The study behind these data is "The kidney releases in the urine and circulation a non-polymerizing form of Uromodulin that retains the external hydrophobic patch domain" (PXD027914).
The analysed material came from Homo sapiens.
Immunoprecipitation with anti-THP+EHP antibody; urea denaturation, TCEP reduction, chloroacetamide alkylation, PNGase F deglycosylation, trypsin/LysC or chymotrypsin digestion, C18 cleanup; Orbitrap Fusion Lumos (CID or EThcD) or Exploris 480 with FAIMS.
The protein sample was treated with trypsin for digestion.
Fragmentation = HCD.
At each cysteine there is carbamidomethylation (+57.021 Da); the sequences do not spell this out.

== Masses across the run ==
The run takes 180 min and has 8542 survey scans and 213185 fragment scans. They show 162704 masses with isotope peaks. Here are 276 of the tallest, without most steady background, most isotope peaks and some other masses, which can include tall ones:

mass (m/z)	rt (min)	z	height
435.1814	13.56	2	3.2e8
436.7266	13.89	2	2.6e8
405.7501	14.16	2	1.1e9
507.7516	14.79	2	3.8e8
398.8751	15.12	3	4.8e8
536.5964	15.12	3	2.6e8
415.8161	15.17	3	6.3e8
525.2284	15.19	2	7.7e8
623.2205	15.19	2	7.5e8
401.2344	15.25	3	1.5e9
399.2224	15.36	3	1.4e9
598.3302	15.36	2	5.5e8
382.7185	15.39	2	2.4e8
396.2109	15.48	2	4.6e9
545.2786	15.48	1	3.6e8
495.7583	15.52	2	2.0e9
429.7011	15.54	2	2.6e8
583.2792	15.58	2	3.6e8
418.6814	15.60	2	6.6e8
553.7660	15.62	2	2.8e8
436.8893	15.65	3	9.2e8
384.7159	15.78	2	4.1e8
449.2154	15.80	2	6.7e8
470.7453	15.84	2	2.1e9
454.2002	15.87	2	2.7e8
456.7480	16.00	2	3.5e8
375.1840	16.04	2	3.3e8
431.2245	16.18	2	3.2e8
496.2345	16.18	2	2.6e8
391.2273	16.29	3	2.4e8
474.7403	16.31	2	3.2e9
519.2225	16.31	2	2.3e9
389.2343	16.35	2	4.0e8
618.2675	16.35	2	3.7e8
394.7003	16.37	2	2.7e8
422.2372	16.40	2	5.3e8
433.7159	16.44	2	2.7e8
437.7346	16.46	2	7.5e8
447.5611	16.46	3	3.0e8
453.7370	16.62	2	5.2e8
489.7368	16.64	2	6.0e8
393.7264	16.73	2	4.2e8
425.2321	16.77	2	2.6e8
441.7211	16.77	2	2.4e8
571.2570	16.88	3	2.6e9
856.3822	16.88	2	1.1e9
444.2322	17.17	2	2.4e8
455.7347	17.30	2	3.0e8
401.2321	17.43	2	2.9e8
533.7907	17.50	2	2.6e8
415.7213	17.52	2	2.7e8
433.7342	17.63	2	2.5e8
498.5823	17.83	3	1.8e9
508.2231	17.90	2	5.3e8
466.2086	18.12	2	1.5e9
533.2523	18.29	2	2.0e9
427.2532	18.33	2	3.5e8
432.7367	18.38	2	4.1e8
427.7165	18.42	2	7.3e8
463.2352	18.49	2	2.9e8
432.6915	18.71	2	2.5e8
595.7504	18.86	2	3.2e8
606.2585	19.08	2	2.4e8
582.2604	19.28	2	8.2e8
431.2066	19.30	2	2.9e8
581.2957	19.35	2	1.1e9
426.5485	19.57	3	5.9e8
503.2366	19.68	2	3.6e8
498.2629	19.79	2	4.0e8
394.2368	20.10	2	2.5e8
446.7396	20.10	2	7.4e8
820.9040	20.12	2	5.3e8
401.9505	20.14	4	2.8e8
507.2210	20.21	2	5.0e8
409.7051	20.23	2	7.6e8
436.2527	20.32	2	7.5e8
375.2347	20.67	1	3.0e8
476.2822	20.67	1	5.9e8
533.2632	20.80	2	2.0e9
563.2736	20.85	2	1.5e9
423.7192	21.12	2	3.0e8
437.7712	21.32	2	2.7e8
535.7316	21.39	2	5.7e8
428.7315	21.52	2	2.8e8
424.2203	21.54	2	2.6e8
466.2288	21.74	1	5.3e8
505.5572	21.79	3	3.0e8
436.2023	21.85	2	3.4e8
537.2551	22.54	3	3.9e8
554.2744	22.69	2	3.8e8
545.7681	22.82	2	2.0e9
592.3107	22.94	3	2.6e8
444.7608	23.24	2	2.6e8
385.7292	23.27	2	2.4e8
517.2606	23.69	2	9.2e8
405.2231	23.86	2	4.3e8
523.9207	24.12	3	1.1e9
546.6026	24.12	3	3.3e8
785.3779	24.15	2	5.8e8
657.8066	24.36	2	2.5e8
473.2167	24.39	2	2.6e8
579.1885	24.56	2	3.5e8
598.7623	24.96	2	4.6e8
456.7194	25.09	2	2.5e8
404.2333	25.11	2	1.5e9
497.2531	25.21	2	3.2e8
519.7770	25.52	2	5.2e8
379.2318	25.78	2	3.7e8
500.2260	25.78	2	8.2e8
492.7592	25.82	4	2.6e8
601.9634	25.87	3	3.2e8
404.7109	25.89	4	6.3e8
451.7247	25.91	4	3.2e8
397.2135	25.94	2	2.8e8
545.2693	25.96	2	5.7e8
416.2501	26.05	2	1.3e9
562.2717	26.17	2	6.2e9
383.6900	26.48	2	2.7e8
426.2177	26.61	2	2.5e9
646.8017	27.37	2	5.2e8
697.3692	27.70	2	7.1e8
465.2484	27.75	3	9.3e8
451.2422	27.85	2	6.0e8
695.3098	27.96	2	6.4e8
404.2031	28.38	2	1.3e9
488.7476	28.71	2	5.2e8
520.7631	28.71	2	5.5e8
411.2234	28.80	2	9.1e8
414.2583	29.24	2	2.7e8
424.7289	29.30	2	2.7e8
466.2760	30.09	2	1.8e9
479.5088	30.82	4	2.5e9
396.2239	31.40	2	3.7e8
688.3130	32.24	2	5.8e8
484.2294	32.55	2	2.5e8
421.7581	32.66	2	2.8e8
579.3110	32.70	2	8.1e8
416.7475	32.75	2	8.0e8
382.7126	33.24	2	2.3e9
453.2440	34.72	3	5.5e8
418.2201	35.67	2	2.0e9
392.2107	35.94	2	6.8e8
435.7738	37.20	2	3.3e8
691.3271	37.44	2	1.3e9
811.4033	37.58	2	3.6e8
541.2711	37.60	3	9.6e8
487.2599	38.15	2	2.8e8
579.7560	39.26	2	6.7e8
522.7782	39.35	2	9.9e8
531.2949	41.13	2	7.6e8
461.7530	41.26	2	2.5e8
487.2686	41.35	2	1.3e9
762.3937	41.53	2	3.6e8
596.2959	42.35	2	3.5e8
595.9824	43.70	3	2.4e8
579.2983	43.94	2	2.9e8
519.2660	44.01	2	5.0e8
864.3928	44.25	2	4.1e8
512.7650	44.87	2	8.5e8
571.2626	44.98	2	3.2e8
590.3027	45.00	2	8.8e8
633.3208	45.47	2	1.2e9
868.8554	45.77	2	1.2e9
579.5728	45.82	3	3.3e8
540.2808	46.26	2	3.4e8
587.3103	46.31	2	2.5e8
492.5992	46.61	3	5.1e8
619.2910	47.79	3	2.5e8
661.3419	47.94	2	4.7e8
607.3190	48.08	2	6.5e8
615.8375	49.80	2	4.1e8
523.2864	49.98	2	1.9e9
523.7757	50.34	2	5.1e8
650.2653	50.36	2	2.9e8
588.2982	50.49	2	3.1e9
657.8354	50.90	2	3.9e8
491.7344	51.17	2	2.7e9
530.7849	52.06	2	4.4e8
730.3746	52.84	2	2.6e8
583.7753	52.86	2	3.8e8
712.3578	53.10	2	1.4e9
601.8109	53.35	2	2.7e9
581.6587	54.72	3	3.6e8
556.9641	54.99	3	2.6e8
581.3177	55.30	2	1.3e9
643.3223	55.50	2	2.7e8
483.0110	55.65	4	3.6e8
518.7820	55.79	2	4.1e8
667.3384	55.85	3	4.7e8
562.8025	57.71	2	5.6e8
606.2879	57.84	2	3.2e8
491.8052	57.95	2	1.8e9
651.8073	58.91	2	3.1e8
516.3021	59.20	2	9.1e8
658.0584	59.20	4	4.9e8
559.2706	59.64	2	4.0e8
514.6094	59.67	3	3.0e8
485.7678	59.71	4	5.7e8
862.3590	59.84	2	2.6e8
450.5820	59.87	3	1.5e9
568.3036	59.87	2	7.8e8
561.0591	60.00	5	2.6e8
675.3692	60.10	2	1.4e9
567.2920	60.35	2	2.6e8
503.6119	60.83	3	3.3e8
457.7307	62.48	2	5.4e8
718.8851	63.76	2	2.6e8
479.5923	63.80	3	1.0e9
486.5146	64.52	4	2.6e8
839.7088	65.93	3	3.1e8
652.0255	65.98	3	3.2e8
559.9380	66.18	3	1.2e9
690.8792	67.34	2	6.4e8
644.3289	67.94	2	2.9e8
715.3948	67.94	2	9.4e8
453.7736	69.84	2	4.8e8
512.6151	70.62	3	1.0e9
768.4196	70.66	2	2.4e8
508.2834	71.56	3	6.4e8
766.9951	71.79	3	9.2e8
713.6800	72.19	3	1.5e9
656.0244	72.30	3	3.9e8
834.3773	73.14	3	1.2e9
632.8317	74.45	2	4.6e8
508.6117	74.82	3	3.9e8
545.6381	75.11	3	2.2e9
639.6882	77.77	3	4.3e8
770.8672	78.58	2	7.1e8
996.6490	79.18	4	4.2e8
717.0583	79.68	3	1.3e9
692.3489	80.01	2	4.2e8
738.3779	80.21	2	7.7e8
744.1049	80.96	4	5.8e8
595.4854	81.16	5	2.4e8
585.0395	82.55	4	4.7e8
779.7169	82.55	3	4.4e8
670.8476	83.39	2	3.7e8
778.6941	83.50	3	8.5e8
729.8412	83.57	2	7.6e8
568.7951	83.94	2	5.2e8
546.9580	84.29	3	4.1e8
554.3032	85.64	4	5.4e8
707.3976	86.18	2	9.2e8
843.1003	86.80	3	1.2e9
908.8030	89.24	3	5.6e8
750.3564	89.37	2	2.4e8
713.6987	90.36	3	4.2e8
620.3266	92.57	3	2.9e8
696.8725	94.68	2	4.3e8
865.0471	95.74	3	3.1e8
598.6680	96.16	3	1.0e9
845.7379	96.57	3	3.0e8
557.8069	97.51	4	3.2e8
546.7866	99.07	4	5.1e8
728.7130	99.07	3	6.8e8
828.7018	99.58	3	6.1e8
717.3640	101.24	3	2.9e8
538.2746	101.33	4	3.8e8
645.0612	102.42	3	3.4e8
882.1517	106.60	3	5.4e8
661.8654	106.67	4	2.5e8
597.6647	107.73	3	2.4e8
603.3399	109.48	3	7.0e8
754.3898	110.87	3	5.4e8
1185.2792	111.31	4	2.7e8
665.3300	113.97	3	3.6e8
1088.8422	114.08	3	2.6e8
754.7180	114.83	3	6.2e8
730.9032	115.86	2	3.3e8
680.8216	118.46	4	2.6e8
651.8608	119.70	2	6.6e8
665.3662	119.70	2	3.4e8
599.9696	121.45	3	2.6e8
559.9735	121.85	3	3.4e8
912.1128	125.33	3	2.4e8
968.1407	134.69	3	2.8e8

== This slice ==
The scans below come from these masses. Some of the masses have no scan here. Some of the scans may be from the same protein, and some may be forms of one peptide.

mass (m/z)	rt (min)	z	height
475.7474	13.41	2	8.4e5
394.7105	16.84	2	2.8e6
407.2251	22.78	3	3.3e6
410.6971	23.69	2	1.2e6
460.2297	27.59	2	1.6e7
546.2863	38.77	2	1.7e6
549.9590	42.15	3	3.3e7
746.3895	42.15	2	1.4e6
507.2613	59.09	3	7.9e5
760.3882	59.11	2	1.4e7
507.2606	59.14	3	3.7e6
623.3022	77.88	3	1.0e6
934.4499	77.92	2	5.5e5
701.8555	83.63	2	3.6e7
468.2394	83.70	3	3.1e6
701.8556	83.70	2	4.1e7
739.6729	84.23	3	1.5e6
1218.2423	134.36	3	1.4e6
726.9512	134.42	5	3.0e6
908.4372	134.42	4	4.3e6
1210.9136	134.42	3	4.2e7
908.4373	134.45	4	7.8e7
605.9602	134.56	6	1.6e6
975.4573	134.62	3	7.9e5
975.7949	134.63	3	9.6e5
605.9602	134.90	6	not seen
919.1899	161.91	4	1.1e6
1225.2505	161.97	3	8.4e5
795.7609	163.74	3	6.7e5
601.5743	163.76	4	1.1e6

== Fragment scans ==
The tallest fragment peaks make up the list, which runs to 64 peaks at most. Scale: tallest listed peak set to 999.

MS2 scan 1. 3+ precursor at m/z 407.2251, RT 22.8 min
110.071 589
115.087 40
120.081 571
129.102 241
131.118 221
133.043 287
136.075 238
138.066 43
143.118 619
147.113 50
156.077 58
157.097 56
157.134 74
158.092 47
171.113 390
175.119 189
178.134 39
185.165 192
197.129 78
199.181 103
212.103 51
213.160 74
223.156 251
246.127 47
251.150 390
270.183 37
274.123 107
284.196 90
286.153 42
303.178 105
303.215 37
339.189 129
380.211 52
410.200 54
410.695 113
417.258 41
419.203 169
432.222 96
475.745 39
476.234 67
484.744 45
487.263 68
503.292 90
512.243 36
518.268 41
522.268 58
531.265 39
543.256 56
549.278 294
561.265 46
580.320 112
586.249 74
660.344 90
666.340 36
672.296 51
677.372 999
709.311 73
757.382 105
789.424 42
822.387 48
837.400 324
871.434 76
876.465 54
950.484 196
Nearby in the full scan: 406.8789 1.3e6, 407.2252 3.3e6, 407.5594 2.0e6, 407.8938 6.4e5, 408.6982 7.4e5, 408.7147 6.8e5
Best candidate: VAVLCPYNRK, firm
From: Polymeric immunoglobulin receptor (PIGR, P01833)
Interpreted peaks: 677.372 is y5, 143.118 is a2, 171.113 is b2, 837.400 is y6, 133.043 is imm. C(cam), 129.102 is y1-H2O, 136.075 is imm. Y, 950.484 is y7, 419.203 is y6++, 339.189 is y5++, 410.695 is y6-NH3++, 580.320 is y4, 660.344 is y5-NH3, 284.196 is int. AVL, 147.113 is y1, 417.258 is y3, 475.745 is y7++, 531.265 is int. PYNR, 270.183 is b3, 303.215 is y2

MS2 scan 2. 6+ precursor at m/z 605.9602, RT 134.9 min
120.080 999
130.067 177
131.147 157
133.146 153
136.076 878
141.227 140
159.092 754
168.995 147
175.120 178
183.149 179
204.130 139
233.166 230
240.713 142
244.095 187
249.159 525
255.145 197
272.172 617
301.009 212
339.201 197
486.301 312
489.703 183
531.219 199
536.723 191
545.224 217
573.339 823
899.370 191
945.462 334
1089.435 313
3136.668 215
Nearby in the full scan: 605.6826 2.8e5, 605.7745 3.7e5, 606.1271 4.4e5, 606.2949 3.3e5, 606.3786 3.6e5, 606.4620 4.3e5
Best candidate: YLCGAHSDGQLQEGSPIQAWQLFVNEESTIPR, tentative
From: Polymeric immunoglobulin receptor (PIGR, P01833), if the peptide is right
Interpreted peaks: 120.080 is imm. F, 136.076 is imm. Y, 573.339 is y5, 159.092 is imm. W, 272.172 is y2, 249.159 is a2, 945.462 is y8, 1089.435 is b10, 486.301 is y4, 545.224 is b10++, 339.201 is int. PIQ, 255.145 is y2-NH3, 244.095 is int. NE, 175.120 is y1

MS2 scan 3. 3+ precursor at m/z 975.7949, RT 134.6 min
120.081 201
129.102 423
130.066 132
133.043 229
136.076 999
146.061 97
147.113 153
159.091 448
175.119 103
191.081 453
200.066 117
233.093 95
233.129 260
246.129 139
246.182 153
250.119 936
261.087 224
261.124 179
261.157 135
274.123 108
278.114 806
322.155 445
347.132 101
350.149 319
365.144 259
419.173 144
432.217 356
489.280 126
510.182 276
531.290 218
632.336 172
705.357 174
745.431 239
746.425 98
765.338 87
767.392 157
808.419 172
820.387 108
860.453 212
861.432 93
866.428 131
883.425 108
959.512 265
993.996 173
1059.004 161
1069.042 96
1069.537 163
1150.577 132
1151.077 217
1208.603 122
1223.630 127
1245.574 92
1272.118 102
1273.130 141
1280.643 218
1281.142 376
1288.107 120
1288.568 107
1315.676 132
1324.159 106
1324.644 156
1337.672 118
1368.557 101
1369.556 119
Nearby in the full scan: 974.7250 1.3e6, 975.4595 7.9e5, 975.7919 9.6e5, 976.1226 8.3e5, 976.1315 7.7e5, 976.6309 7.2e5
Best candidate: YWCLWEGAQNGRCPLLVDSEGWVK with an M+2 precursor, tentative; YWCLWEGAQN[Deamidated]GRCPLLVDSEGWVK with an M+1 precursor, speculative
The extra dalton could be deamidation or an isotope peak.
From: Polymeric immunoglobulin receptor (PIGR, P01833)
Interpreted peaks under the best match: 136.076 is imm. Y, 159.091 is imm. W, 322.155 is a2, 129.102 is y1-H2O, 350.149 is b2, 510.182 is b3, 133.043 is imm. C(cam), 705.357 is y6, 808.419 is y14++, 147.113 is y1, 246.182 is y2, 489.280 is y4, 820.387 is y7

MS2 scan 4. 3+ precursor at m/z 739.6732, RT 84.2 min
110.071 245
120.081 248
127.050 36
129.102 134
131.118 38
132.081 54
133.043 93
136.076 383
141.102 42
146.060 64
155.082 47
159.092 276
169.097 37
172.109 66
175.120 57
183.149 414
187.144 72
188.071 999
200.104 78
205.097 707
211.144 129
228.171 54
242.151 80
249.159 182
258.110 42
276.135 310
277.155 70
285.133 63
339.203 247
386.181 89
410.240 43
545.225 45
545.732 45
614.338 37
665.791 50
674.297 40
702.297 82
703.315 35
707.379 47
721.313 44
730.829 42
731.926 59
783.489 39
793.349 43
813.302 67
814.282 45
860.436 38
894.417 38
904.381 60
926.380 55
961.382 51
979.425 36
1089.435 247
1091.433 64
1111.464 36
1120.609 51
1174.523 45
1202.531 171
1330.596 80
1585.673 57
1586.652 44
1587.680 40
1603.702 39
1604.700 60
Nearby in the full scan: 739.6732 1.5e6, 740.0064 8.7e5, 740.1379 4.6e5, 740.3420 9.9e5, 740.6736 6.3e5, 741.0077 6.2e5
Best candidate: YLCGAHSDGQLQEGSPIQAW, good
From: Polymeric immunoglobulin receptor (PIGR, P01833)
Interpreted peaks: 205.097 is y1, 183.149 is int. PI-CO, 136.076 is imm. Y, 276.135 is y2, 159.092 is imm. W, 339.203 is int. PIQ, 1089.435 is b10, 110.071 is imm. H, 249.159 is a2, 1202.531 is b11, 211.144 is int. PI, 133.043 is imm. C(cam), 386.181 is y3-H2O, 702.297 is b6, 1330.596 is b12, 242.151 is int. QL, 200.104 is int. QA, 277.155 is b2, 172.109 is int. QA-CO, 1604.700 is b15 isotope, 1585.673 is b15-H2O, 961.382 is b9, 665.791 is b12++, 545.225 is b10++, 1586.652 is b15-NH3, 721.313 is b13-H2O++, 410.240 is int. PIQA, 793.349 is b15-H2O++, 258.110 is int. QE, 1603.702 is b15, 614.338 is y5

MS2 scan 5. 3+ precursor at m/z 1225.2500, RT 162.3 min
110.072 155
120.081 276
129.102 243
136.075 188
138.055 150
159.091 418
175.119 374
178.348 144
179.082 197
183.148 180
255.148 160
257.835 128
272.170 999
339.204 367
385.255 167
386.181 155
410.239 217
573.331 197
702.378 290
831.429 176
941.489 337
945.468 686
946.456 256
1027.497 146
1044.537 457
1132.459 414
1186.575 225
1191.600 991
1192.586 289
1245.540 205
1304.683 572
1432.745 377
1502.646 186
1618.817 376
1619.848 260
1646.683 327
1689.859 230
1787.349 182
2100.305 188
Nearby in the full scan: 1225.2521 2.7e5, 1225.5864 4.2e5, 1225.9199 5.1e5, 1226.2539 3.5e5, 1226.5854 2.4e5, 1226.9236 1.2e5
Best candidate: [Carbamyl]-YLCGAHSDGQLQEGSPIQAWQLFVNEESTIPR, tentative
From: Polymeric immunoglobulin receptor (PIGR, P01833), if the peptide is right
Interpreted peaks: 272.170 is y2, 1191.600 is y10, 945.468 is y8, 1304.683 is y11, 1044.537 is y9, 159.091 is imm. W, 1132.459 is b10, 1432.745 is y12, 1618.817 is y13, 175.119 is y1, 339.204 is int. PIQ, 1646.683 is b15, 702.378 is y6, 120.081 is imm. F, 1689.859 is y14, 410.239 is int. PIQA, 1245.540 is b11, 179.082 is a1, 573.331 is y5, 136.075 is imm. Y, 1502.646 is b13, 831.429 is y7, 385.255 is y3, 255.148 is y2-NH3, 386.181 is int. QAW, 110.072 is imm. H, 1027.497 is y9-NH3

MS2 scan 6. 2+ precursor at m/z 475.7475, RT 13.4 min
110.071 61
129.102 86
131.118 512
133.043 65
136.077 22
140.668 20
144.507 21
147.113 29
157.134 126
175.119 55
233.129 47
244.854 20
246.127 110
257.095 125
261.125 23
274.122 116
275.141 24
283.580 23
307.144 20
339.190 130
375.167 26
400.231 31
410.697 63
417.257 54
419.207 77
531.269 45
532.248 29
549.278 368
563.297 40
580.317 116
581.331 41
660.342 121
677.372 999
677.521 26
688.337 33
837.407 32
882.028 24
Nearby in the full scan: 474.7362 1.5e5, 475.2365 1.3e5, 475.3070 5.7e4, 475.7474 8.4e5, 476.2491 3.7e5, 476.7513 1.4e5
Against scan 1, this peptide measures about 269.17 Da lighter. The peaks in common include scan 1's y1, y3, y4, y5, y5++, y6 and y6++.
Best candidate: LCPYNRK, firm
From: Polymeric immunoglobulin receptor (PIGR, P01833)
Interpreted peaks: 677.372 is y5, 339.190 is y5++, 660.342 is y5-NH3, 580.317 is y4, 274.122 is b2, 246.127 is a2, 129.102 is y1-H2O, 419.207 is y6++, 133.043 is imm. C(cam), 410.697 is y6-NH3++, 417.257 is y3, 233.129 is int. PY-CO, 531.269 is int. PYNR, 563.297 is y4-NH3, 837.407 is y6, 400.231 is y3-NH3, 147.113 is y1, 375.167 is int. PYN, 261.125 is int. PY, 136.077 is imm. Y

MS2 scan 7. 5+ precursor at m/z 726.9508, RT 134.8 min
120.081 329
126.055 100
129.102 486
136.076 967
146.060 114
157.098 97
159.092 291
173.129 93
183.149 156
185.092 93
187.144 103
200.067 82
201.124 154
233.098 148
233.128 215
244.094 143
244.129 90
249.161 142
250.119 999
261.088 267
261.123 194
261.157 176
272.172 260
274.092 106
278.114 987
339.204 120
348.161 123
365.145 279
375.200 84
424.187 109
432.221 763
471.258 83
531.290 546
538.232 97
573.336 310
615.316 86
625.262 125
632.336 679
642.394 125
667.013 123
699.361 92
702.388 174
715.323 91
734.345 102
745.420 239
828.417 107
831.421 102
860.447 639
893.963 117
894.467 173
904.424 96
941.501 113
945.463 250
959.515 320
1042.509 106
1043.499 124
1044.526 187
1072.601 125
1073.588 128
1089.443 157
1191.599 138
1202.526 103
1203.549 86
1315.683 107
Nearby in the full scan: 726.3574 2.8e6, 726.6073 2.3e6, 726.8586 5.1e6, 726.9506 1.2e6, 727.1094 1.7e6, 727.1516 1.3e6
Best candidate: YLCGAHSDGQLQEGSPIQAWQLFVNEESTIPR, good
From: Polymeric immunoglobulin receptor (PIGR, P01833)
Interpreted peaks: 136.076 is imm. Y, 120.081 is imm. F, 573.336 is y5, 159.092 is imm. W, 272.172 is y2, 945.463 is y8, 1044.526 is y9, 1089.443 is b10, 249.161 is a2, 1191.599 is y10, 339.204 is int. PIQ, 1202.526 is b11, 831.421 is y7
Probable co-eluting peptide: NYSPYYNTIDDLKDQIVDLTVGNNK, charge 4, m/z 726.36; its peaks: 261.157 is y2, 278.114 is b2, 365.145 is b3, 375.200 is y3, 432.221 is y4, 531.290 is y5, 625.262 is b5, 632.336 is y6, 745.420 is y7, 860.447 is y8, 959.515 is y9, 1072.601 is y10, 1315.683 is y12

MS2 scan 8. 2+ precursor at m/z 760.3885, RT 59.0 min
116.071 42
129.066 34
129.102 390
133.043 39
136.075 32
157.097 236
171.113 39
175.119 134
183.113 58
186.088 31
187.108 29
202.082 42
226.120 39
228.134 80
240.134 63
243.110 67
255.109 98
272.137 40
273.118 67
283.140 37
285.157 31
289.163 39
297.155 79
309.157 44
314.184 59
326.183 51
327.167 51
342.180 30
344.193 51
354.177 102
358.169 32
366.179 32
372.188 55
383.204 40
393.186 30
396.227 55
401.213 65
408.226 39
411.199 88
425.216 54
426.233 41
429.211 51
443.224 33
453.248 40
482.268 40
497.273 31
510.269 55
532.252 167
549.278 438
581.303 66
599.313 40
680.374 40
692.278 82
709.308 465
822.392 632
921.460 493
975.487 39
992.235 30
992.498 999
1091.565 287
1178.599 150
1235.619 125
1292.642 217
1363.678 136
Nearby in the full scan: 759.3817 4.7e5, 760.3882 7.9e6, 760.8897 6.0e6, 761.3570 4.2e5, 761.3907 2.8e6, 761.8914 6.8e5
Best candidate: GVAGGSVAVLCPYNR, firm
From: Polymeric immunoglobulin receptor (PIGR, P01833)
Interpreted peaks: 992.498 is y8, 822.392 is y6, 921.460 is y7, 709.308 is y5, 549.278 is y4, 129.102 is a2, 1091.565 is y9, 157.097 is b2, 1292.642 is y12, 532.252 is y4-NH3, 1178.599 is y10, 1363.678 is y13, 175.119 is y1, 1235.619 is y11, 411.199 is b6-H2O, 692.278 is y5-NH3, 228.134 is b3, 273.118 is int. AGGS, 581.303 is b8-H2O, 401.213 is a6, 314.184 is a5, 510.269 is b7-H2O, 429.211 is b6, 202.082 is int. GGS, 680.374 is b9-H2O, 272.137 is y2-NH3, 599.313 is b8, 171.113 is int. VA, 289.163 is y2, 133.043 is imm. C(cam), 129.066 is int. AG, 136.075 is imm. Y, 285.157 is b4, 186.088 is int. AGG, 342.180 is b5, 187.108 is int. SV

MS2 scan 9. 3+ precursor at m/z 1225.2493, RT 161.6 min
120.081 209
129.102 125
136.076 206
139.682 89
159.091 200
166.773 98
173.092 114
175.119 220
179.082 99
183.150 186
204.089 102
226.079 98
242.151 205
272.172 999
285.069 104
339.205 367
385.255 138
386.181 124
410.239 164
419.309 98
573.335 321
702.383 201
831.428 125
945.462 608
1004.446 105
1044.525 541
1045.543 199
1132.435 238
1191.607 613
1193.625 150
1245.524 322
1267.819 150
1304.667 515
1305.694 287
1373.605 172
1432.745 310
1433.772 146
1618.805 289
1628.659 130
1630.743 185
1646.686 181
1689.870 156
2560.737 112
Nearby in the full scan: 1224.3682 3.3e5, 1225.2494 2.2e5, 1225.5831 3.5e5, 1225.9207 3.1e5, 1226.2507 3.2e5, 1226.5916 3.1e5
Best candidate: [Carbamyl]-YLCGAHSDGQLQEGSPIQAWQLFVNEESTIPR, speculative
From: Polymeric immunoglobulin receptor (PIGR, P01833), if the peptide is right
Interpreted peaks: 272.172 is y2, 1191.607 is y10, 945.462 is y8, 1044.525 is y9, 1304.667 is y11, 339.205 is int. PIQ, 1245.524 is b11, 573.335 is y5, 1432.745 is y12, 1618.805 is y13, 1132.435 is b10, 175.119 is y1, 120.081 is imm. F, 136.076 is imm. Y, 242.151 is int. QL, 702.383 is y6, 159.091 is imm. W, 1646.686 is b15, 1373.605 is b12, 410.239 is int. PIQA, 1689.870 is y14, 385.255 is y3, 1628.659 is b15-H2O, 831.428 is y7, 386.181 is int. QAW, 179.082 is a1

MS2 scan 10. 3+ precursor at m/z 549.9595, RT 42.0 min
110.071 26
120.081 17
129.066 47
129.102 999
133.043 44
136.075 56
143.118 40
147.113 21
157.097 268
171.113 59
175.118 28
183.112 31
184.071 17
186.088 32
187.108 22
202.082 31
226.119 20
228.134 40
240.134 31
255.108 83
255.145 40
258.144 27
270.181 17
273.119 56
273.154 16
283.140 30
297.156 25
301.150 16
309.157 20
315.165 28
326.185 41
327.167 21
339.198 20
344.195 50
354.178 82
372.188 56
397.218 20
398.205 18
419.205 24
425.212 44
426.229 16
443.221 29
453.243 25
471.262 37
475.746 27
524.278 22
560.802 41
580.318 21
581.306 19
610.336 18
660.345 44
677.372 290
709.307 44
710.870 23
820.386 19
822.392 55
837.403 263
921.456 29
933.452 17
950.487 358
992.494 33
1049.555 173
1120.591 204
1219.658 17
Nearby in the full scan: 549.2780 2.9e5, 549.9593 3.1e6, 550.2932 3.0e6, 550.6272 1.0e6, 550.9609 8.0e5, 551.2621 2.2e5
Compared with scan 8, this peptide measures about 128.09 Da heavier. Shared peaks include scan 8's b2 and b3. Moved by the same mass: that scan's y4 to 677.372 (y5 here), y5 to 837.403 (y6 here), y6 to 950.487 (y7 here), y7 to 1049.555 (y8 here), y8 to 1120.591 (y9 here).
Best candidate: GVAGGSVAVLCPYNRK, firm
From: Polymeric immunoglobulin receptor (PIGR, P01833)
Interpreted peaks: 129.102 is a2, 950.487 is y7, 677.372 is y5, 157.097 is b2, 837.403 is y6, 1120.591 is y9, 1049.555 is y8, 171.113 is int. VA, 136.075 is imm. Y, 273.119 is int. AGGS, 129.066 is int. AG, 660.345 is y5-NH3, 133.043 is imm. C(cam), 560.802 is y9++, 143.118 is int. VA-CO, 228.134 is b3, 186.088 is int. AGG, 202.082 is int. GGS, 240.134 is int. SVA-H2O, 315.165 is int. GSVA, 475.746 is y7++, 258.144 is int. SVA, 419.205 is y6++, 710.870 is y13++, 187.108 is int. SV, 147.113 is y1, 580.318 is y4, 581.306 is b8-H2O, 610.336 is y10++, 933.452 is y7-NH3, 1219.658 is y10, 270.181 is int. VAV, 184.071 is int. GGS-H2O, 301.150 is int. GGSV

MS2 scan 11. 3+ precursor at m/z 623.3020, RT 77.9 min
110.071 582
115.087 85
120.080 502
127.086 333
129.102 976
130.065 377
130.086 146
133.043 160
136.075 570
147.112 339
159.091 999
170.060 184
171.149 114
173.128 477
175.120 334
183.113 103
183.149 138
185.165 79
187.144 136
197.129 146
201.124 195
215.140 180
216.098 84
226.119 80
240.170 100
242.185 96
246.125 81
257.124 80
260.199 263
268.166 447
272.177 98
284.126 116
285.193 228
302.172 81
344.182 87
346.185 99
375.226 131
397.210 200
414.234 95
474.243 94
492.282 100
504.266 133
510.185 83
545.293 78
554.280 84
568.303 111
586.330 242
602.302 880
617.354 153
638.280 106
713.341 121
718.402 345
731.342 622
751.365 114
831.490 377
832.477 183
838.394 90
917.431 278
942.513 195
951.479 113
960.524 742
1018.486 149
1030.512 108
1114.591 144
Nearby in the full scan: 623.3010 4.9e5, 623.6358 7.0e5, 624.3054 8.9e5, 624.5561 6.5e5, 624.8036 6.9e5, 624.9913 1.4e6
Best candidate: SIKYWCLWEGAQNGR, firm
From: Polymeric immunoglobulin receptor (PIGR, P01833)
Interpreted peaks: 159.091 is imm. W, 602.302 is y6, 731.342 is y7, 136.075 is imm. Y, 173.128 is a2, 175.120 is y1, 917.431 is y8, 201.124 is b2, 133.043 is imm. C(cam), 713.341 is y7-H2O, 951.479 is b7, 1030.512 is y9, 638.280 is int. KYWC, 183.113 is b2-H2O, 492.282 is b4, 346.185 is y3, 474.243 is y4, 838.394 is b6, 510.185 is int. YWC, 257.124 is int. GAQ

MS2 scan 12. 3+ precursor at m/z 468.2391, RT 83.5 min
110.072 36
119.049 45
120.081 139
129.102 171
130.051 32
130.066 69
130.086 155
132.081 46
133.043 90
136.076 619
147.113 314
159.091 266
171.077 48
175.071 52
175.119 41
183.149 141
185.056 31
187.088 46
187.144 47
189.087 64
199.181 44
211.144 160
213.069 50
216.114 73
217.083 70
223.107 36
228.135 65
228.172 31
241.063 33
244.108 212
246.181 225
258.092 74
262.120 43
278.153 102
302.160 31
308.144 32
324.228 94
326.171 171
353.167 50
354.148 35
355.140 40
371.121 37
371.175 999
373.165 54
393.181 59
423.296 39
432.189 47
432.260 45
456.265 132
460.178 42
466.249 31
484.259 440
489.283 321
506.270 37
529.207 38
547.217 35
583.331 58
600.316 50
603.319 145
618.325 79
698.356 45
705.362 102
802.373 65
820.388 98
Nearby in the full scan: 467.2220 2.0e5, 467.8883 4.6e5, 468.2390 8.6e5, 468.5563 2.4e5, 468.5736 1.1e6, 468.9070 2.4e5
Best candidate: CPLLVDSEGWVK, firm
From: Polymeric immunoglobulin receptor (PIGR, P01833)
Interpreted peaks: 371.175 is b3, 484.259 is b4, 489.283 is y4, 147.113 is y1, 159.091 is imm. W, 246.181 is y2, 244.108 is int. GW, 129.102 is y1-H2O, 211.144 is int. PL, 130.086 is y1-NH3, 183.149 is int. PL-CO, 456.265 is a4, 705.362 is y6, 820.388 is y7, 324.228 is int. PLL, 133.043 is a1, 618.325 is y5, 258.092 is b2, 216.114 is int. GW-CO, 217.083 is int. SE, 802.373 is y7-H2O, 189.087 is int. SE-CO, 583.331 is b5, 353.167 is b3-H2O, 600.316 is y5-H2O, 698.356 is b6, 432.260 is y3, 423.296 is int. PLLV, 466.249 is b4-H2O, 228.172 is y2-H2O

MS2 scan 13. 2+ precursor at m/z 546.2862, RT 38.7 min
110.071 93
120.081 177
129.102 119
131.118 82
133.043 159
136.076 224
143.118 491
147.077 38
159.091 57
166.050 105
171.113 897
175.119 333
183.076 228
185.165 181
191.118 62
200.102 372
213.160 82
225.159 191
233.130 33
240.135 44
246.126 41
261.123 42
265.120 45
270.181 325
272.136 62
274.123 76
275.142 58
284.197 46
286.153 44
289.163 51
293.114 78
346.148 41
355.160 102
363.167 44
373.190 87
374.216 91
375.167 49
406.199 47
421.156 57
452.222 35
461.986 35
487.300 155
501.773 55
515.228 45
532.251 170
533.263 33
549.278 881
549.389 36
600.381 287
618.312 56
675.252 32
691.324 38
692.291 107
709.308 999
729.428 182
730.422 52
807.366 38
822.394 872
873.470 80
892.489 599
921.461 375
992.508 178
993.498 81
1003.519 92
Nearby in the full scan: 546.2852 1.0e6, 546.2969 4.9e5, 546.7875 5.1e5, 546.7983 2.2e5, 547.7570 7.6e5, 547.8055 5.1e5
Compared with scan 1, this peptide measures about 128.10 Da lighter. Recurring here: scan 1's b2 and b3. Shifted by that mass, divided by the ion's charge: scan 1's y2 to 175.119 (y1 here), y3 to 289.163 (y2 here), y4 to 452.222 (y3 here), y5 to 549.278 (y4 here), y5++ to 275.142 (y4++ here).
Best candidate: VAVLCPYNR, firm
From: Polymeric immunoglobulin receptor (PIGR, P01833)
Interpreted peaks: 709.308 is y5, 171.113 is b2, 549.278 is y4, 822.394 is y6, 143.118 is a2, 921.461 is y7, 175.119 is y1, 270.181 is b3, 136.076 is imm. Y, 185.165 is int. VL-CO, 532.251 is y4-NH3, 133.043 is imm. C(cam), 355.160 is y5++, 373.190 is int. VLC, 213.160 is int. VL, 274.123 is int. LC, 272.136 is y2-NH3, 275.142 is y4++, 421.156 is int. CPY, 289.163 is y2, 375.167 is int. PYN, 284.197 is int. AVL, 261.123 is int. PY, 246.126 is int. LC-CO, 452.222 is y3, 233.130 is int. PY-CO

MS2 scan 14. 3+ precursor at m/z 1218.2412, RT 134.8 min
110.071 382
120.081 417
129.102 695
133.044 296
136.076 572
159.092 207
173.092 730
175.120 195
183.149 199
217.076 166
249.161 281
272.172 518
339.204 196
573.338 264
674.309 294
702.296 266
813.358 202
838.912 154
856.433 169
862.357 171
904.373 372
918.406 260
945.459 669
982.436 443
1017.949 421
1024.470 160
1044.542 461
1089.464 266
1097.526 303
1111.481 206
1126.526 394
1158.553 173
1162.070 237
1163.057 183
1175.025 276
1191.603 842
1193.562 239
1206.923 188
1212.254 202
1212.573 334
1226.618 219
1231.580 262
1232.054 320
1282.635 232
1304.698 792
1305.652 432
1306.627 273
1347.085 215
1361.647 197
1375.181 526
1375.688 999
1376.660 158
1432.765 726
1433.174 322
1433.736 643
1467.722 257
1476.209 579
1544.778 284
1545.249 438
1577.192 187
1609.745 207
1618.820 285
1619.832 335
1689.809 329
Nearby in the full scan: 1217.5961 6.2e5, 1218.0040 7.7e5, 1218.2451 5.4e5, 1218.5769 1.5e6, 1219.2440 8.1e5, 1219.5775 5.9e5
Best candidate: YLCGAHSDGQLQEGSPIQAWQLFVNEESTIPR with a sodium ion in place of a proton (+21.982 Da) (unlocalised), tentative
From: Polymeric immunoglobulin receptor (PIGR, P01833), if the peptide is right
Interpreted peaks: 1375.688 is y24++ isotope, 1191.603 is y10, 1304.698 is y11, 1432.765 is y12, 945.459 is y8, 1476.209 is y26++, 136.076 is imm. Y, 1375.181 is y24++, 272.172 is y2, 1044.542 is y9, 982.436 is b18++, 1017.949 is b19++, 120.081 is imm. F, 110.071 is imm. H, 904.373 is b8, 1619.832 is y13 isotope, 1212.573 is precursor-NH3+++, 133.044 is imm. C(cam), 674.309 is a6, 1618.820 is y13, 249.161 is a2, 1175.025 is b21++, 702.296 is b6, 573.338 is y5, 1231.580 is b22++, 918.406 is b17++, 1467.722 is y26-NH3++, 1162.070 is y20++, 1282.635 is y22++, 159.092 is imm. W, 1212.254 is precursor-H2O+++, 339.204 is int. PIQ, 175.120 is y1

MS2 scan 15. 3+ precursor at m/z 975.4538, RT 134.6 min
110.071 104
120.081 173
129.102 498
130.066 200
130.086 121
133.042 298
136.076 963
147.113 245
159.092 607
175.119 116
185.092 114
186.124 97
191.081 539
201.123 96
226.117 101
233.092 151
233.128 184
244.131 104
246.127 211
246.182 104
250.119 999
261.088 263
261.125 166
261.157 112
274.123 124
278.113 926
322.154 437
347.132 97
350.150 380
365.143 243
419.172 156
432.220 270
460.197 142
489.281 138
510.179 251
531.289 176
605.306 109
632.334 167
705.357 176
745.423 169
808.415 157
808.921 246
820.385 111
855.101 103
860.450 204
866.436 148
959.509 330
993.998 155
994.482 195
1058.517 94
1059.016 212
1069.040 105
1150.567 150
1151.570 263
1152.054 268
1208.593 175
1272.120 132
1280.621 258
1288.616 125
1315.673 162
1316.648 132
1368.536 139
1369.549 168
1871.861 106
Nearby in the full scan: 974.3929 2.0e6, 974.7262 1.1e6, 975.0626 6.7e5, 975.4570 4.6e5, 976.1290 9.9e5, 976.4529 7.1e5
Against scan 12, the neutral mass is about 1521.64 Da heavier. Recurring here: that scan's y1, y2, y4, y6 and y7.
Best candidate: YWCLWEGAQN[Deamidated]GRCPLLVDSEGWVK, good
From: Polymeric immunoglobulin receptor (PIGR, P01833)
Interpreted peaks: 136.076 is imm. Y, 159.092 is imm. W, 129.102 is y1-H2O, 322.154 is a2, 350.150 is b2, 133.042 is imm. C(cam), 1151.570 is y20++, 510.179 is b3, 808.921 is y14++ isotope, 147.113 is y1, 1059.016 is y19++ isotope, 705.357 is y6, 808.415 is y14++, 993.998 is y18++, 489.281 is y4, 130.086 is y1-NH3, 820.385 is y7, 246.182 is y2, 1058.517 is y19++

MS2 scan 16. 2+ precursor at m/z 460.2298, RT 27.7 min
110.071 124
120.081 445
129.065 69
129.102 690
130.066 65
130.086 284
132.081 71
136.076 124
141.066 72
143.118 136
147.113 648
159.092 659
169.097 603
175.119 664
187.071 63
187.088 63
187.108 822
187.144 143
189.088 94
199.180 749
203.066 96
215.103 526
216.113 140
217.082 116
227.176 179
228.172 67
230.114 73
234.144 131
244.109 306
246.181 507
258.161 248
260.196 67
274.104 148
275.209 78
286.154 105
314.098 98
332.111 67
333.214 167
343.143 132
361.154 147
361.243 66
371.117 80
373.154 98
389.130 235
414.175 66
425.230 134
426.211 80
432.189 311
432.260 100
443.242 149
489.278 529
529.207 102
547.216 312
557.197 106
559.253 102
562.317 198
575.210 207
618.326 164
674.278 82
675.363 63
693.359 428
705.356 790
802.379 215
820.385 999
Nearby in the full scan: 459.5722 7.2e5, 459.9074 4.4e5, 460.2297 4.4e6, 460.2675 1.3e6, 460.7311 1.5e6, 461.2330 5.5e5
Compared with scan 12, this peptide measures about 483.25 Da lighter. Shared peaks include scan 12's y1, y2, y3, y4, y5, y6 and y7. Shifted by that mass: scan 12's b6 to 215.103 (b2 here).
Best candidate: VDSEGWVK, firm
From: Polymeric immunoglobulin receptor (PIGR, P01833)
Interpreted peaks: 820.385 is y7, 187.108 is a2, 705.356 is y6, 129.102 is y1-H2O, 159.092 is imm. W, 147.113 is y1, 489.278 is y4, 215.103 is b2, 246.181 is y2, 244.109 is int. GW, 130.086 is y1-NH3, 258.161 is int. WV-CO, 389.130 is int. DSEG, 802.379 is y7-H2O, 618.326 is y5, 274.104 is int. SEG, 216.113 is int. GW-CO, 217.082 is int. SE, 286.154 is int. WV, 432.260 is y3, 314.098 is int. DSE-H2O, 373.154 is int. EGW, 203.066 is int. DS, 189.088 is int. SE-CO, 674.278 is b6, 228.172 is y2-H2O, 332.111 is int. DSE, 187.071 is int. EG

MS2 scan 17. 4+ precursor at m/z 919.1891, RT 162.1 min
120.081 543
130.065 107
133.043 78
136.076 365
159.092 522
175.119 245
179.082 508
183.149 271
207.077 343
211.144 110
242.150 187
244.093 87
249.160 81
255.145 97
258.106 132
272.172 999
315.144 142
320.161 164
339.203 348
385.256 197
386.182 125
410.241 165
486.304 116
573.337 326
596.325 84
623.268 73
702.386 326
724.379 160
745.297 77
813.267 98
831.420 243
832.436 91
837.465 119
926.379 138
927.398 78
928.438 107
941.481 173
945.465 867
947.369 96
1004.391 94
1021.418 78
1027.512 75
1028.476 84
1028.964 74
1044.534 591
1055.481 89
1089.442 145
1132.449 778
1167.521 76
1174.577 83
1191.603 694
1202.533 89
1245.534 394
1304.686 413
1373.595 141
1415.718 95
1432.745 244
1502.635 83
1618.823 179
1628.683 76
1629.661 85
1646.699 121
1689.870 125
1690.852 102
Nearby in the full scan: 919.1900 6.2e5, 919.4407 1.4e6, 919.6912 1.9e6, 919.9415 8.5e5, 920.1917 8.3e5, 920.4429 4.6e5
Against scan 7, this peptide measures about 43.01 Da heavier. Shared peaks include scan 7's y2, y5, y7, y8, y9 and y10. Shifted by that mass: that scan's b10 to 1132.449, b11 to 1245.534.
Best candidate: [Carbamyl]-YLCGAHSDGQLQEGSPIQAWQLFVNEESTIPR, fair
From: Polymeric immunoglobulin receptor (PIGR, P01833), if the peptide is right
Interpreted peaks: 272.172 is y2, 945.465 is y8, 1132.449 is b10, 1191.603 is y10, 1044.534 is y9, 120.081 is imm. F, 159.092 is imm. W, 179.082 is a1, 1304.686 is y11, 1245.534 is b11, 136.076 is imm. Y, 339.203 is int. PIQ, 207.077 is b1, 573.337 is y5, 702.386 is y6, 183.149 is int. PI-CO, 175.119 is y1, 1432.745 is y12, 831.420 is y7, 385.256 is y3, 242.150 is int. QL, 1618.823 is y13, 410.241 is int. PIQA, 320.161 is b2, 724.379 is int. PIQAWQ, 315.144 is int. WQ, 1373.595 is b12, 1689.870 is y14, 386.182 is int. QAW, 1646.699 is b15, 486.304 is y4, 211.144 is int. PI, 928.438 is y8-NH3, 255.145 is y2-NH3, 947.369 is b8, 1415.718 is y12-NH3, 1004.391 is b9, 244.093 is int. NE, 1629.661 is b15-NH3, 1502.635 is b13, 1174.577 is y10-NH3, 133.043 is imm. C(cam), 1628.683 is b15-H2O, 1027.512 is y9-NH3, 623.268 is b11++

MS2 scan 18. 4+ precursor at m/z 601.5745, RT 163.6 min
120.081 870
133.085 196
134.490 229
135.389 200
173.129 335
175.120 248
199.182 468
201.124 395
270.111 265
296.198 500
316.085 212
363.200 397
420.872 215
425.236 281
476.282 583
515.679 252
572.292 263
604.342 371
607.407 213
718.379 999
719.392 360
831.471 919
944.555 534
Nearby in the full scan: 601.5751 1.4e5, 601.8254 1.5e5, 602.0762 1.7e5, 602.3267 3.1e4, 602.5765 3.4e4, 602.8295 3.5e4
Best candidate: LSLLEEPGN[Deamidated]GTFTVILNQLTSR, good
From: Polymeric immunoglobulin receptor (PIGR, P01833)
Interpreted peaks: 718.379 is y6, 831.471 is y7, 120.081 is imm. F, 476.282 is y4, 944.555 is y8, 296.198 is b3-H2O, 363.200 is y3, 201.124 is b2, 604.342 is y5, 173.129 is a2, 270.111 is int. PGN[Deamidated], 175.120 is y1

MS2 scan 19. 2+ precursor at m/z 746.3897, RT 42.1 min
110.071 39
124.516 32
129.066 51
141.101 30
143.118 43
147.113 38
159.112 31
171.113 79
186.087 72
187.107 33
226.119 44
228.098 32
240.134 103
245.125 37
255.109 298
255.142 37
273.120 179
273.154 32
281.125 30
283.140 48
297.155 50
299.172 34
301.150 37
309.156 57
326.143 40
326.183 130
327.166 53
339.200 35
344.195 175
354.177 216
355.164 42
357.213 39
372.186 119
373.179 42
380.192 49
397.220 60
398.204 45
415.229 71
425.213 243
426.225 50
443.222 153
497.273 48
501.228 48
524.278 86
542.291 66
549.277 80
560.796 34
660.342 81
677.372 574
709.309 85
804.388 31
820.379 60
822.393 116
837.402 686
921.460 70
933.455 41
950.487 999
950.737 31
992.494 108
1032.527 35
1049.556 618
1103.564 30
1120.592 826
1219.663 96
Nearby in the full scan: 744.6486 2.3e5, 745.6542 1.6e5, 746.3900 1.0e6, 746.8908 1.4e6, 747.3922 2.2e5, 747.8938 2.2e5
Against scan 10, this peptide measures about 156.09 Da lighter. The two peak together, so the shorter may have broken off the longer in the ion source. Shared peaks include scan 10's y1, y5, y6, y7, y8, y9, y9++ and y10.
Best candidate: AGGSVAVLCPYNRK, firm
From: Polymeric immunoglobulin receptor (PIGR, P01833)
Interpreted peaks: 950.487 is y7, 1120.592 is y9, 837.402 is y6, 1049.556 is y8, 677.372 is y5, 255.109 is b4-H2O, 425.213 is b6-H2O, 354.177 is b5-H2O, 273.120 is b4, 344.195 is a5, 443.222 is b6, 372.186 is b5, 1219.663 is y10, 524.278 is b7-H2O, 660.342 is y5-NH3, 171.113 is int. VA, 186.087 is b3, 415.229 is a6, 542.291 is b7, 820.379 is y6-NH3, 129.066 is b2, 143.118 is int. VA-CO, 933.455 is y7-NH3, 357.213 is int. SVAV, 147.113 is y1, 245.125 is a4, 301.150 is int. GGSV, 1032.527 is y8-NH3, 560.796 is y9++, 187.107 is int. SV, 159.112 is int. SV-CO, 1103.564 is y9-NH3

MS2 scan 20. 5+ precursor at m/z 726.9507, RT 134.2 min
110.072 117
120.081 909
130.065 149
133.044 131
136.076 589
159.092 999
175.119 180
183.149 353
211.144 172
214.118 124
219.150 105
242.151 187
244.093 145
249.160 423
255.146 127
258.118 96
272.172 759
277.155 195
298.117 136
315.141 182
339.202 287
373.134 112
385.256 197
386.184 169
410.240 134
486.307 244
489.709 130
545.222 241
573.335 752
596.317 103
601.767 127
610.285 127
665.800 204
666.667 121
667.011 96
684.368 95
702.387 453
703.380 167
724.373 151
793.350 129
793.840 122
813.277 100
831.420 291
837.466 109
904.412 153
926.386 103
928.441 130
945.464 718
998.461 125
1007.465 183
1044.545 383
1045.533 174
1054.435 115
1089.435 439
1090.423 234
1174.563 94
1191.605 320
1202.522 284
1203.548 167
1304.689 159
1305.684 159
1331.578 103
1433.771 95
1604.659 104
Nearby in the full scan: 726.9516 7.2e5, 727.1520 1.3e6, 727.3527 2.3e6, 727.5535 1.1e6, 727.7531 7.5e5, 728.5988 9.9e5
Same precursor as scan 7. Shared peaks include that scan's b10, b11, y2, y5, y7, y8, y9 and y10.
Best candidate: YLCGAHSDGQLQEGSPIQAWQLFVNEESTIPR, good
From: Polymeric immunoglobulin receptor (PIGR, P01833)
Interpreted peaks: 159.092 is imm. W, 120.081 is imm. F, 272.172 is y2, 573.335 is y5, 945.464 is y8, 136.076 is imm. Y, 702.387 is y6, 1089.435 is b10, 249.160 is a2, 1044.545 is y9, 183.149 is int. PI-CO, 1191.605 is y10, 831.420 is y7, 339.202 is int. PIQ, 1202.522 is b11, 486.307 is y4, 545.222 is b10++, 665.800 is b12++, 385.256 is y3, 277.155 is b2, 242.151 is int. QL, 175.119 is y1, 211.144 is int. PI, 386.184 is int. QAW, 1305.684 is y11 isotope, 1304.689 is y11, 244.093 is int. NE, 410.240 is int. PIQA, 133.044 is imm. C(cam), 928.441 is y8-NH3, 793.350 is b15-H2O++, 255.146 is y2-NH3, 601.767 is b11++, 998.461 is b19-NH3++, 214.118 is int. VN, 793.840 is b15-NH3++, 110.072 is imm. H, 373.134 is int. NEE, 596.317 is int. PIQAW, 684.368 is y6-H2O, 1174.563 is y10-NH3

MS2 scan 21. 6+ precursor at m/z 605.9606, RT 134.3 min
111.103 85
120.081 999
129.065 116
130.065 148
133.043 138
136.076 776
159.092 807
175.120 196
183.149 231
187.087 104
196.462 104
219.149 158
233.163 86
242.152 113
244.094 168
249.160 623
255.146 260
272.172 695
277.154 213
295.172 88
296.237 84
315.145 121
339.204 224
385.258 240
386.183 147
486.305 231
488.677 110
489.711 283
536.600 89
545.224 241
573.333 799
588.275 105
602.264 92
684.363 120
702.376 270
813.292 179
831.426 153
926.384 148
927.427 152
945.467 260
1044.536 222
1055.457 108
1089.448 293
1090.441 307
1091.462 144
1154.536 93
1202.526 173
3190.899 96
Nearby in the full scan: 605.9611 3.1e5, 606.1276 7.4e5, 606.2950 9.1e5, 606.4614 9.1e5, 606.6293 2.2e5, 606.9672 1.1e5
Same neutral mass as scan 7, in a different charge state and at about the same time. Recurring here: that scan's b10, b11, y2, y5, y7, y8 and y9.
Best candidate: YLCGAHSDGQLQEGSPIQAWQLFVNEESTIPR, good
From: Polymeric immunoglobulin receptor (PIGR, P01833)
Interpreted peaks: 120.081 is imm. F, 159.092 is imm. W, 573.333 is y5, 136.076 is imm. Y, 272.172 is y2, 249.160 is a2, 1089.448 is b10, 702.376 is y6, 945.467 is y8, 255.146 is y2-NH3, 545.224 is b10++, 385.258 is y3, 486.305 is y4, 339.204 is int. PIQ, 1044.536 is y9, 277.154 is b2, 175.120 is y1, 1202.526 is b11, 244.094 is int. NE, 831.426 is y7, 386.183 is int. QAW, 133.043 is imm. C(cam), 315.145 is int. WQ, 684.363 is y6-H2O, 129.065 is int. GA, 242.152 is int. QL

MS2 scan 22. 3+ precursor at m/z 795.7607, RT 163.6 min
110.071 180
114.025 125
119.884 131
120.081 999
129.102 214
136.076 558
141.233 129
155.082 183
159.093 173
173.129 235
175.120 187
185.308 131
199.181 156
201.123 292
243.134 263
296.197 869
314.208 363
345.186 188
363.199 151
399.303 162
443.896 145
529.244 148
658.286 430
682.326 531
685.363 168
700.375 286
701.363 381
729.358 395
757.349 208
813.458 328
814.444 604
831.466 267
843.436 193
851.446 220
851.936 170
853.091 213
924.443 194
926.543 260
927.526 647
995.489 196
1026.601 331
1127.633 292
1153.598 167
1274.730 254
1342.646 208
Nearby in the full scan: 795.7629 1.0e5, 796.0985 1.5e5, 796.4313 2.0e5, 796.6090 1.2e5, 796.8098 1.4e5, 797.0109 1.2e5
Compared with scan 18, this peptide measures about 18.01 Da lighter. Shared peaks include that scan's b2, y1 and y3.
Best candidate: LSLLEEPGNGTFTVILN[Ammonia-loss]QLTSR, tentative; LSLLEEPGNGTFTVILNQ[Ammonia-loss]LTSR, speculative
Same sequence; the site is what is uncertain.
From: Polymeric immunoglobulin receptor (PIGR, P01833), if the peptide is right
Interpreted peaks under the best match: 120.081 is imm. F, 296.197 is b3-H2O, 927.526 is y8, 814.444 is y7, 701.363 is y6, 314.208 is b3, 1026.601 is y9, 1127.633 is y10, 201.123 is b2, 243.134 is int. LE, 1274.730 is y11, 173.129 is a2, 1342.646 is b13-NH3, 345.186 is y3-H2O, 175.120 is y1, 155.082 is int. PG, 685.363 is b6, 363.199 is y3

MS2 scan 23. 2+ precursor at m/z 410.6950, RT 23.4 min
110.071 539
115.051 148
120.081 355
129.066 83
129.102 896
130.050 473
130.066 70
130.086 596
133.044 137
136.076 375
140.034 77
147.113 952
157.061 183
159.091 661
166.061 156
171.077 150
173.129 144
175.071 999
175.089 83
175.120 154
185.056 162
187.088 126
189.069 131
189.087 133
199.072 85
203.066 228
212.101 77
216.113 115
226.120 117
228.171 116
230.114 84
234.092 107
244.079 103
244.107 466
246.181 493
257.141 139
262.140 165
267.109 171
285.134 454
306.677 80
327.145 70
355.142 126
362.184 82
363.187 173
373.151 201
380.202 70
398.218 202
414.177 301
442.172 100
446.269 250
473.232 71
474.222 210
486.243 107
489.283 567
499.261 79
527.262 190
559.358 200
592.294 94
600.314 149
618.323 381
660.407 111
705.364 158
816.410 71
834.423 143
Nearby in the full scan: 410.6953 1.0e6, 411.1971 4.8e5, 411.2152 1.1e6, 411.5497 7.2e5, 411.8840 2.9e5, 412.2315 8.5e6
Compared with scan 16, this peptide measures about 99.07 Da lighter. The peaks in common include scan 16's y1, y2, y4, y5 and y6.
Best candidate: DSEGWVK, firm
From: Polymeric immunoglobulin receptor (PIGR, P01833)
Interpreted peaks: 175.071 is a2, 147.113 is y1, 129.102 is y1-H2O, 159.091 is imm. W, 130.086 is y1-NH3, 489.283 is y4, 246.181 is y2, 618.323 is y5, 203.066 is b2, 373.151 is int. EGW, 185.056 is b2-H2O, 705.364 is y6, 600.314 is y5-H2O, 355.142 is int. EGW-H2O, 228.171 is y2-H2O

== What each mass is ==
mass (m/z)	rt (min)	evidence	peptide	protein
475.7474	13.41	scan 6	LCPYNRK	PIGR
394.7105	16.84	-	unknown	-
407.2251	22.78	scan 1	VAVLCPYNRK	PIGR
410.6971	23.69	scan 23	DSEGWVK	PIGR
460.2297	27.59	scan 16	VDSEGWVK	PIGR
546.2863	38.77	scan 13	VAVLCPYNR	PIGR
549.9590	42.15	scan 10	GVAGGSVAVLCPYNRK	PIGR
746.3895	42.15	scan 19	AGGSVAVLCPYNRK	PIGR
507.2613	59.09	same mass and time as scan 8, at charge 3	GVAGGSVAVLCPYNR	PIGR
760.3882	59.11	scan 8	GVAGGSVAVLCPYNR	PIGR
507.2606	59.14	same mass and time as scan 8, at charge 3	GVAGGSVAVLCPYNR	PIGR
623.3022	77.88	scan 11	SIKYWCLWEGAQNGR	PIGR
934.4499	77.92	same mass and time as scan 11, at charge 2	SIKYWCLWEGAQNGR	PIGR
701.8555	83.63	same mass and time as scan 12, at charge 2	CPLLVDSEGWVK	PIGR
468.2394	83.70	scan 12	CPLLVDSEGWVK	PIGR
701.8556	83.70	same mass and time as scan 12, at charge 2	CPLLVDSEGWVK	PIGR
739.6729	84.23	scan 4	YLCGAHSDGQLQEGSPIQAW	PIGR
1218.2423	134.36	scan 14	YLCGAHSDGQLQEGSPIQAWQLFVNEESTIPR + a sodium ion in place of a proton (+21.982 Da) (site open) (only a guess)	PIGR, if the peptide is right
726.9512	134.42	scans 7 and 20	YLCGAHSDGQLQEGSPIQAWQLFVNEESTIPR	PIGR
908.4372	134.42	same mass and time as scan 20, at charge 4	YLCGAHSDGQLQEGSPIQAWQLFVNEESTIPR	PIGR
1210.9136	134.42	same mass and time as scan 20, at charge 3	YLCGAHSDGQLQEGSPIQAWQLFVNEESTIPR	PIGR
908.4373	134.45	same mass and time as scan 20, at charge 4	YLCGAHSDGQLQEGSPIQAWQLFVNEESTIPR	PIGR
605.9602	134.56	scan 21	YLCGAHSDGQLQEGSPIQAWQLFVNEESTIPR	PIGR
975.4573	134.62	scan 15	YWCLWEGAQN[Deamidated]GRCPLLVDSEGWVK	PIGR
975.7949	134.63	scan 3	YWCLWEGAQNGRCPLLVDSEGWVK with an M+2 precursor (uncertain)	PIGR
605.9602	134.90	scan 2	YLCGAHSDGQLQEGSPIQAWQLFVNEESTIPR (uncertain)	PIGR, if the peptide is right
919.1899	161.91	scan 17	[Carbamyl]-YLCGAHSDGQLQEGSPIQAWQLFVNEESTIPR (uncertain)	PIGR, if the peptide is right
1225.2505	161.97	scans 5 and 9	[Carbamyl]-YLCGAHSDGQLQEGSPIQAWQLFVNEESTIPR (only a guess)	PIGR, if the peptide is right
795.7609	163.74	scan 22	LSLLEEPGNGTFTVILN[Ammonia-loss]QLTSR (uncertain)	PIGR, if the peptide is right
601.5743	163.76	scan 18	LSLLEEPGN[Deamidated]GTFTVILNQLTSR	PIGR

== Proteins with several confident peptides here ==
- Scans 1, 3, 4, 6, 7, 8, 10, 11, 12, 13, 15, 16, 18, 19, 20, 21 and 23: 14 peptides of Polymeric immunoglobulin receptor (PIGR, P01833). These scans cover residues 323-354, 361-376, 380-406 and 413-434 of its 764 residues. Scans 2, 5, 9, 14, 17 and 22 may belong here too.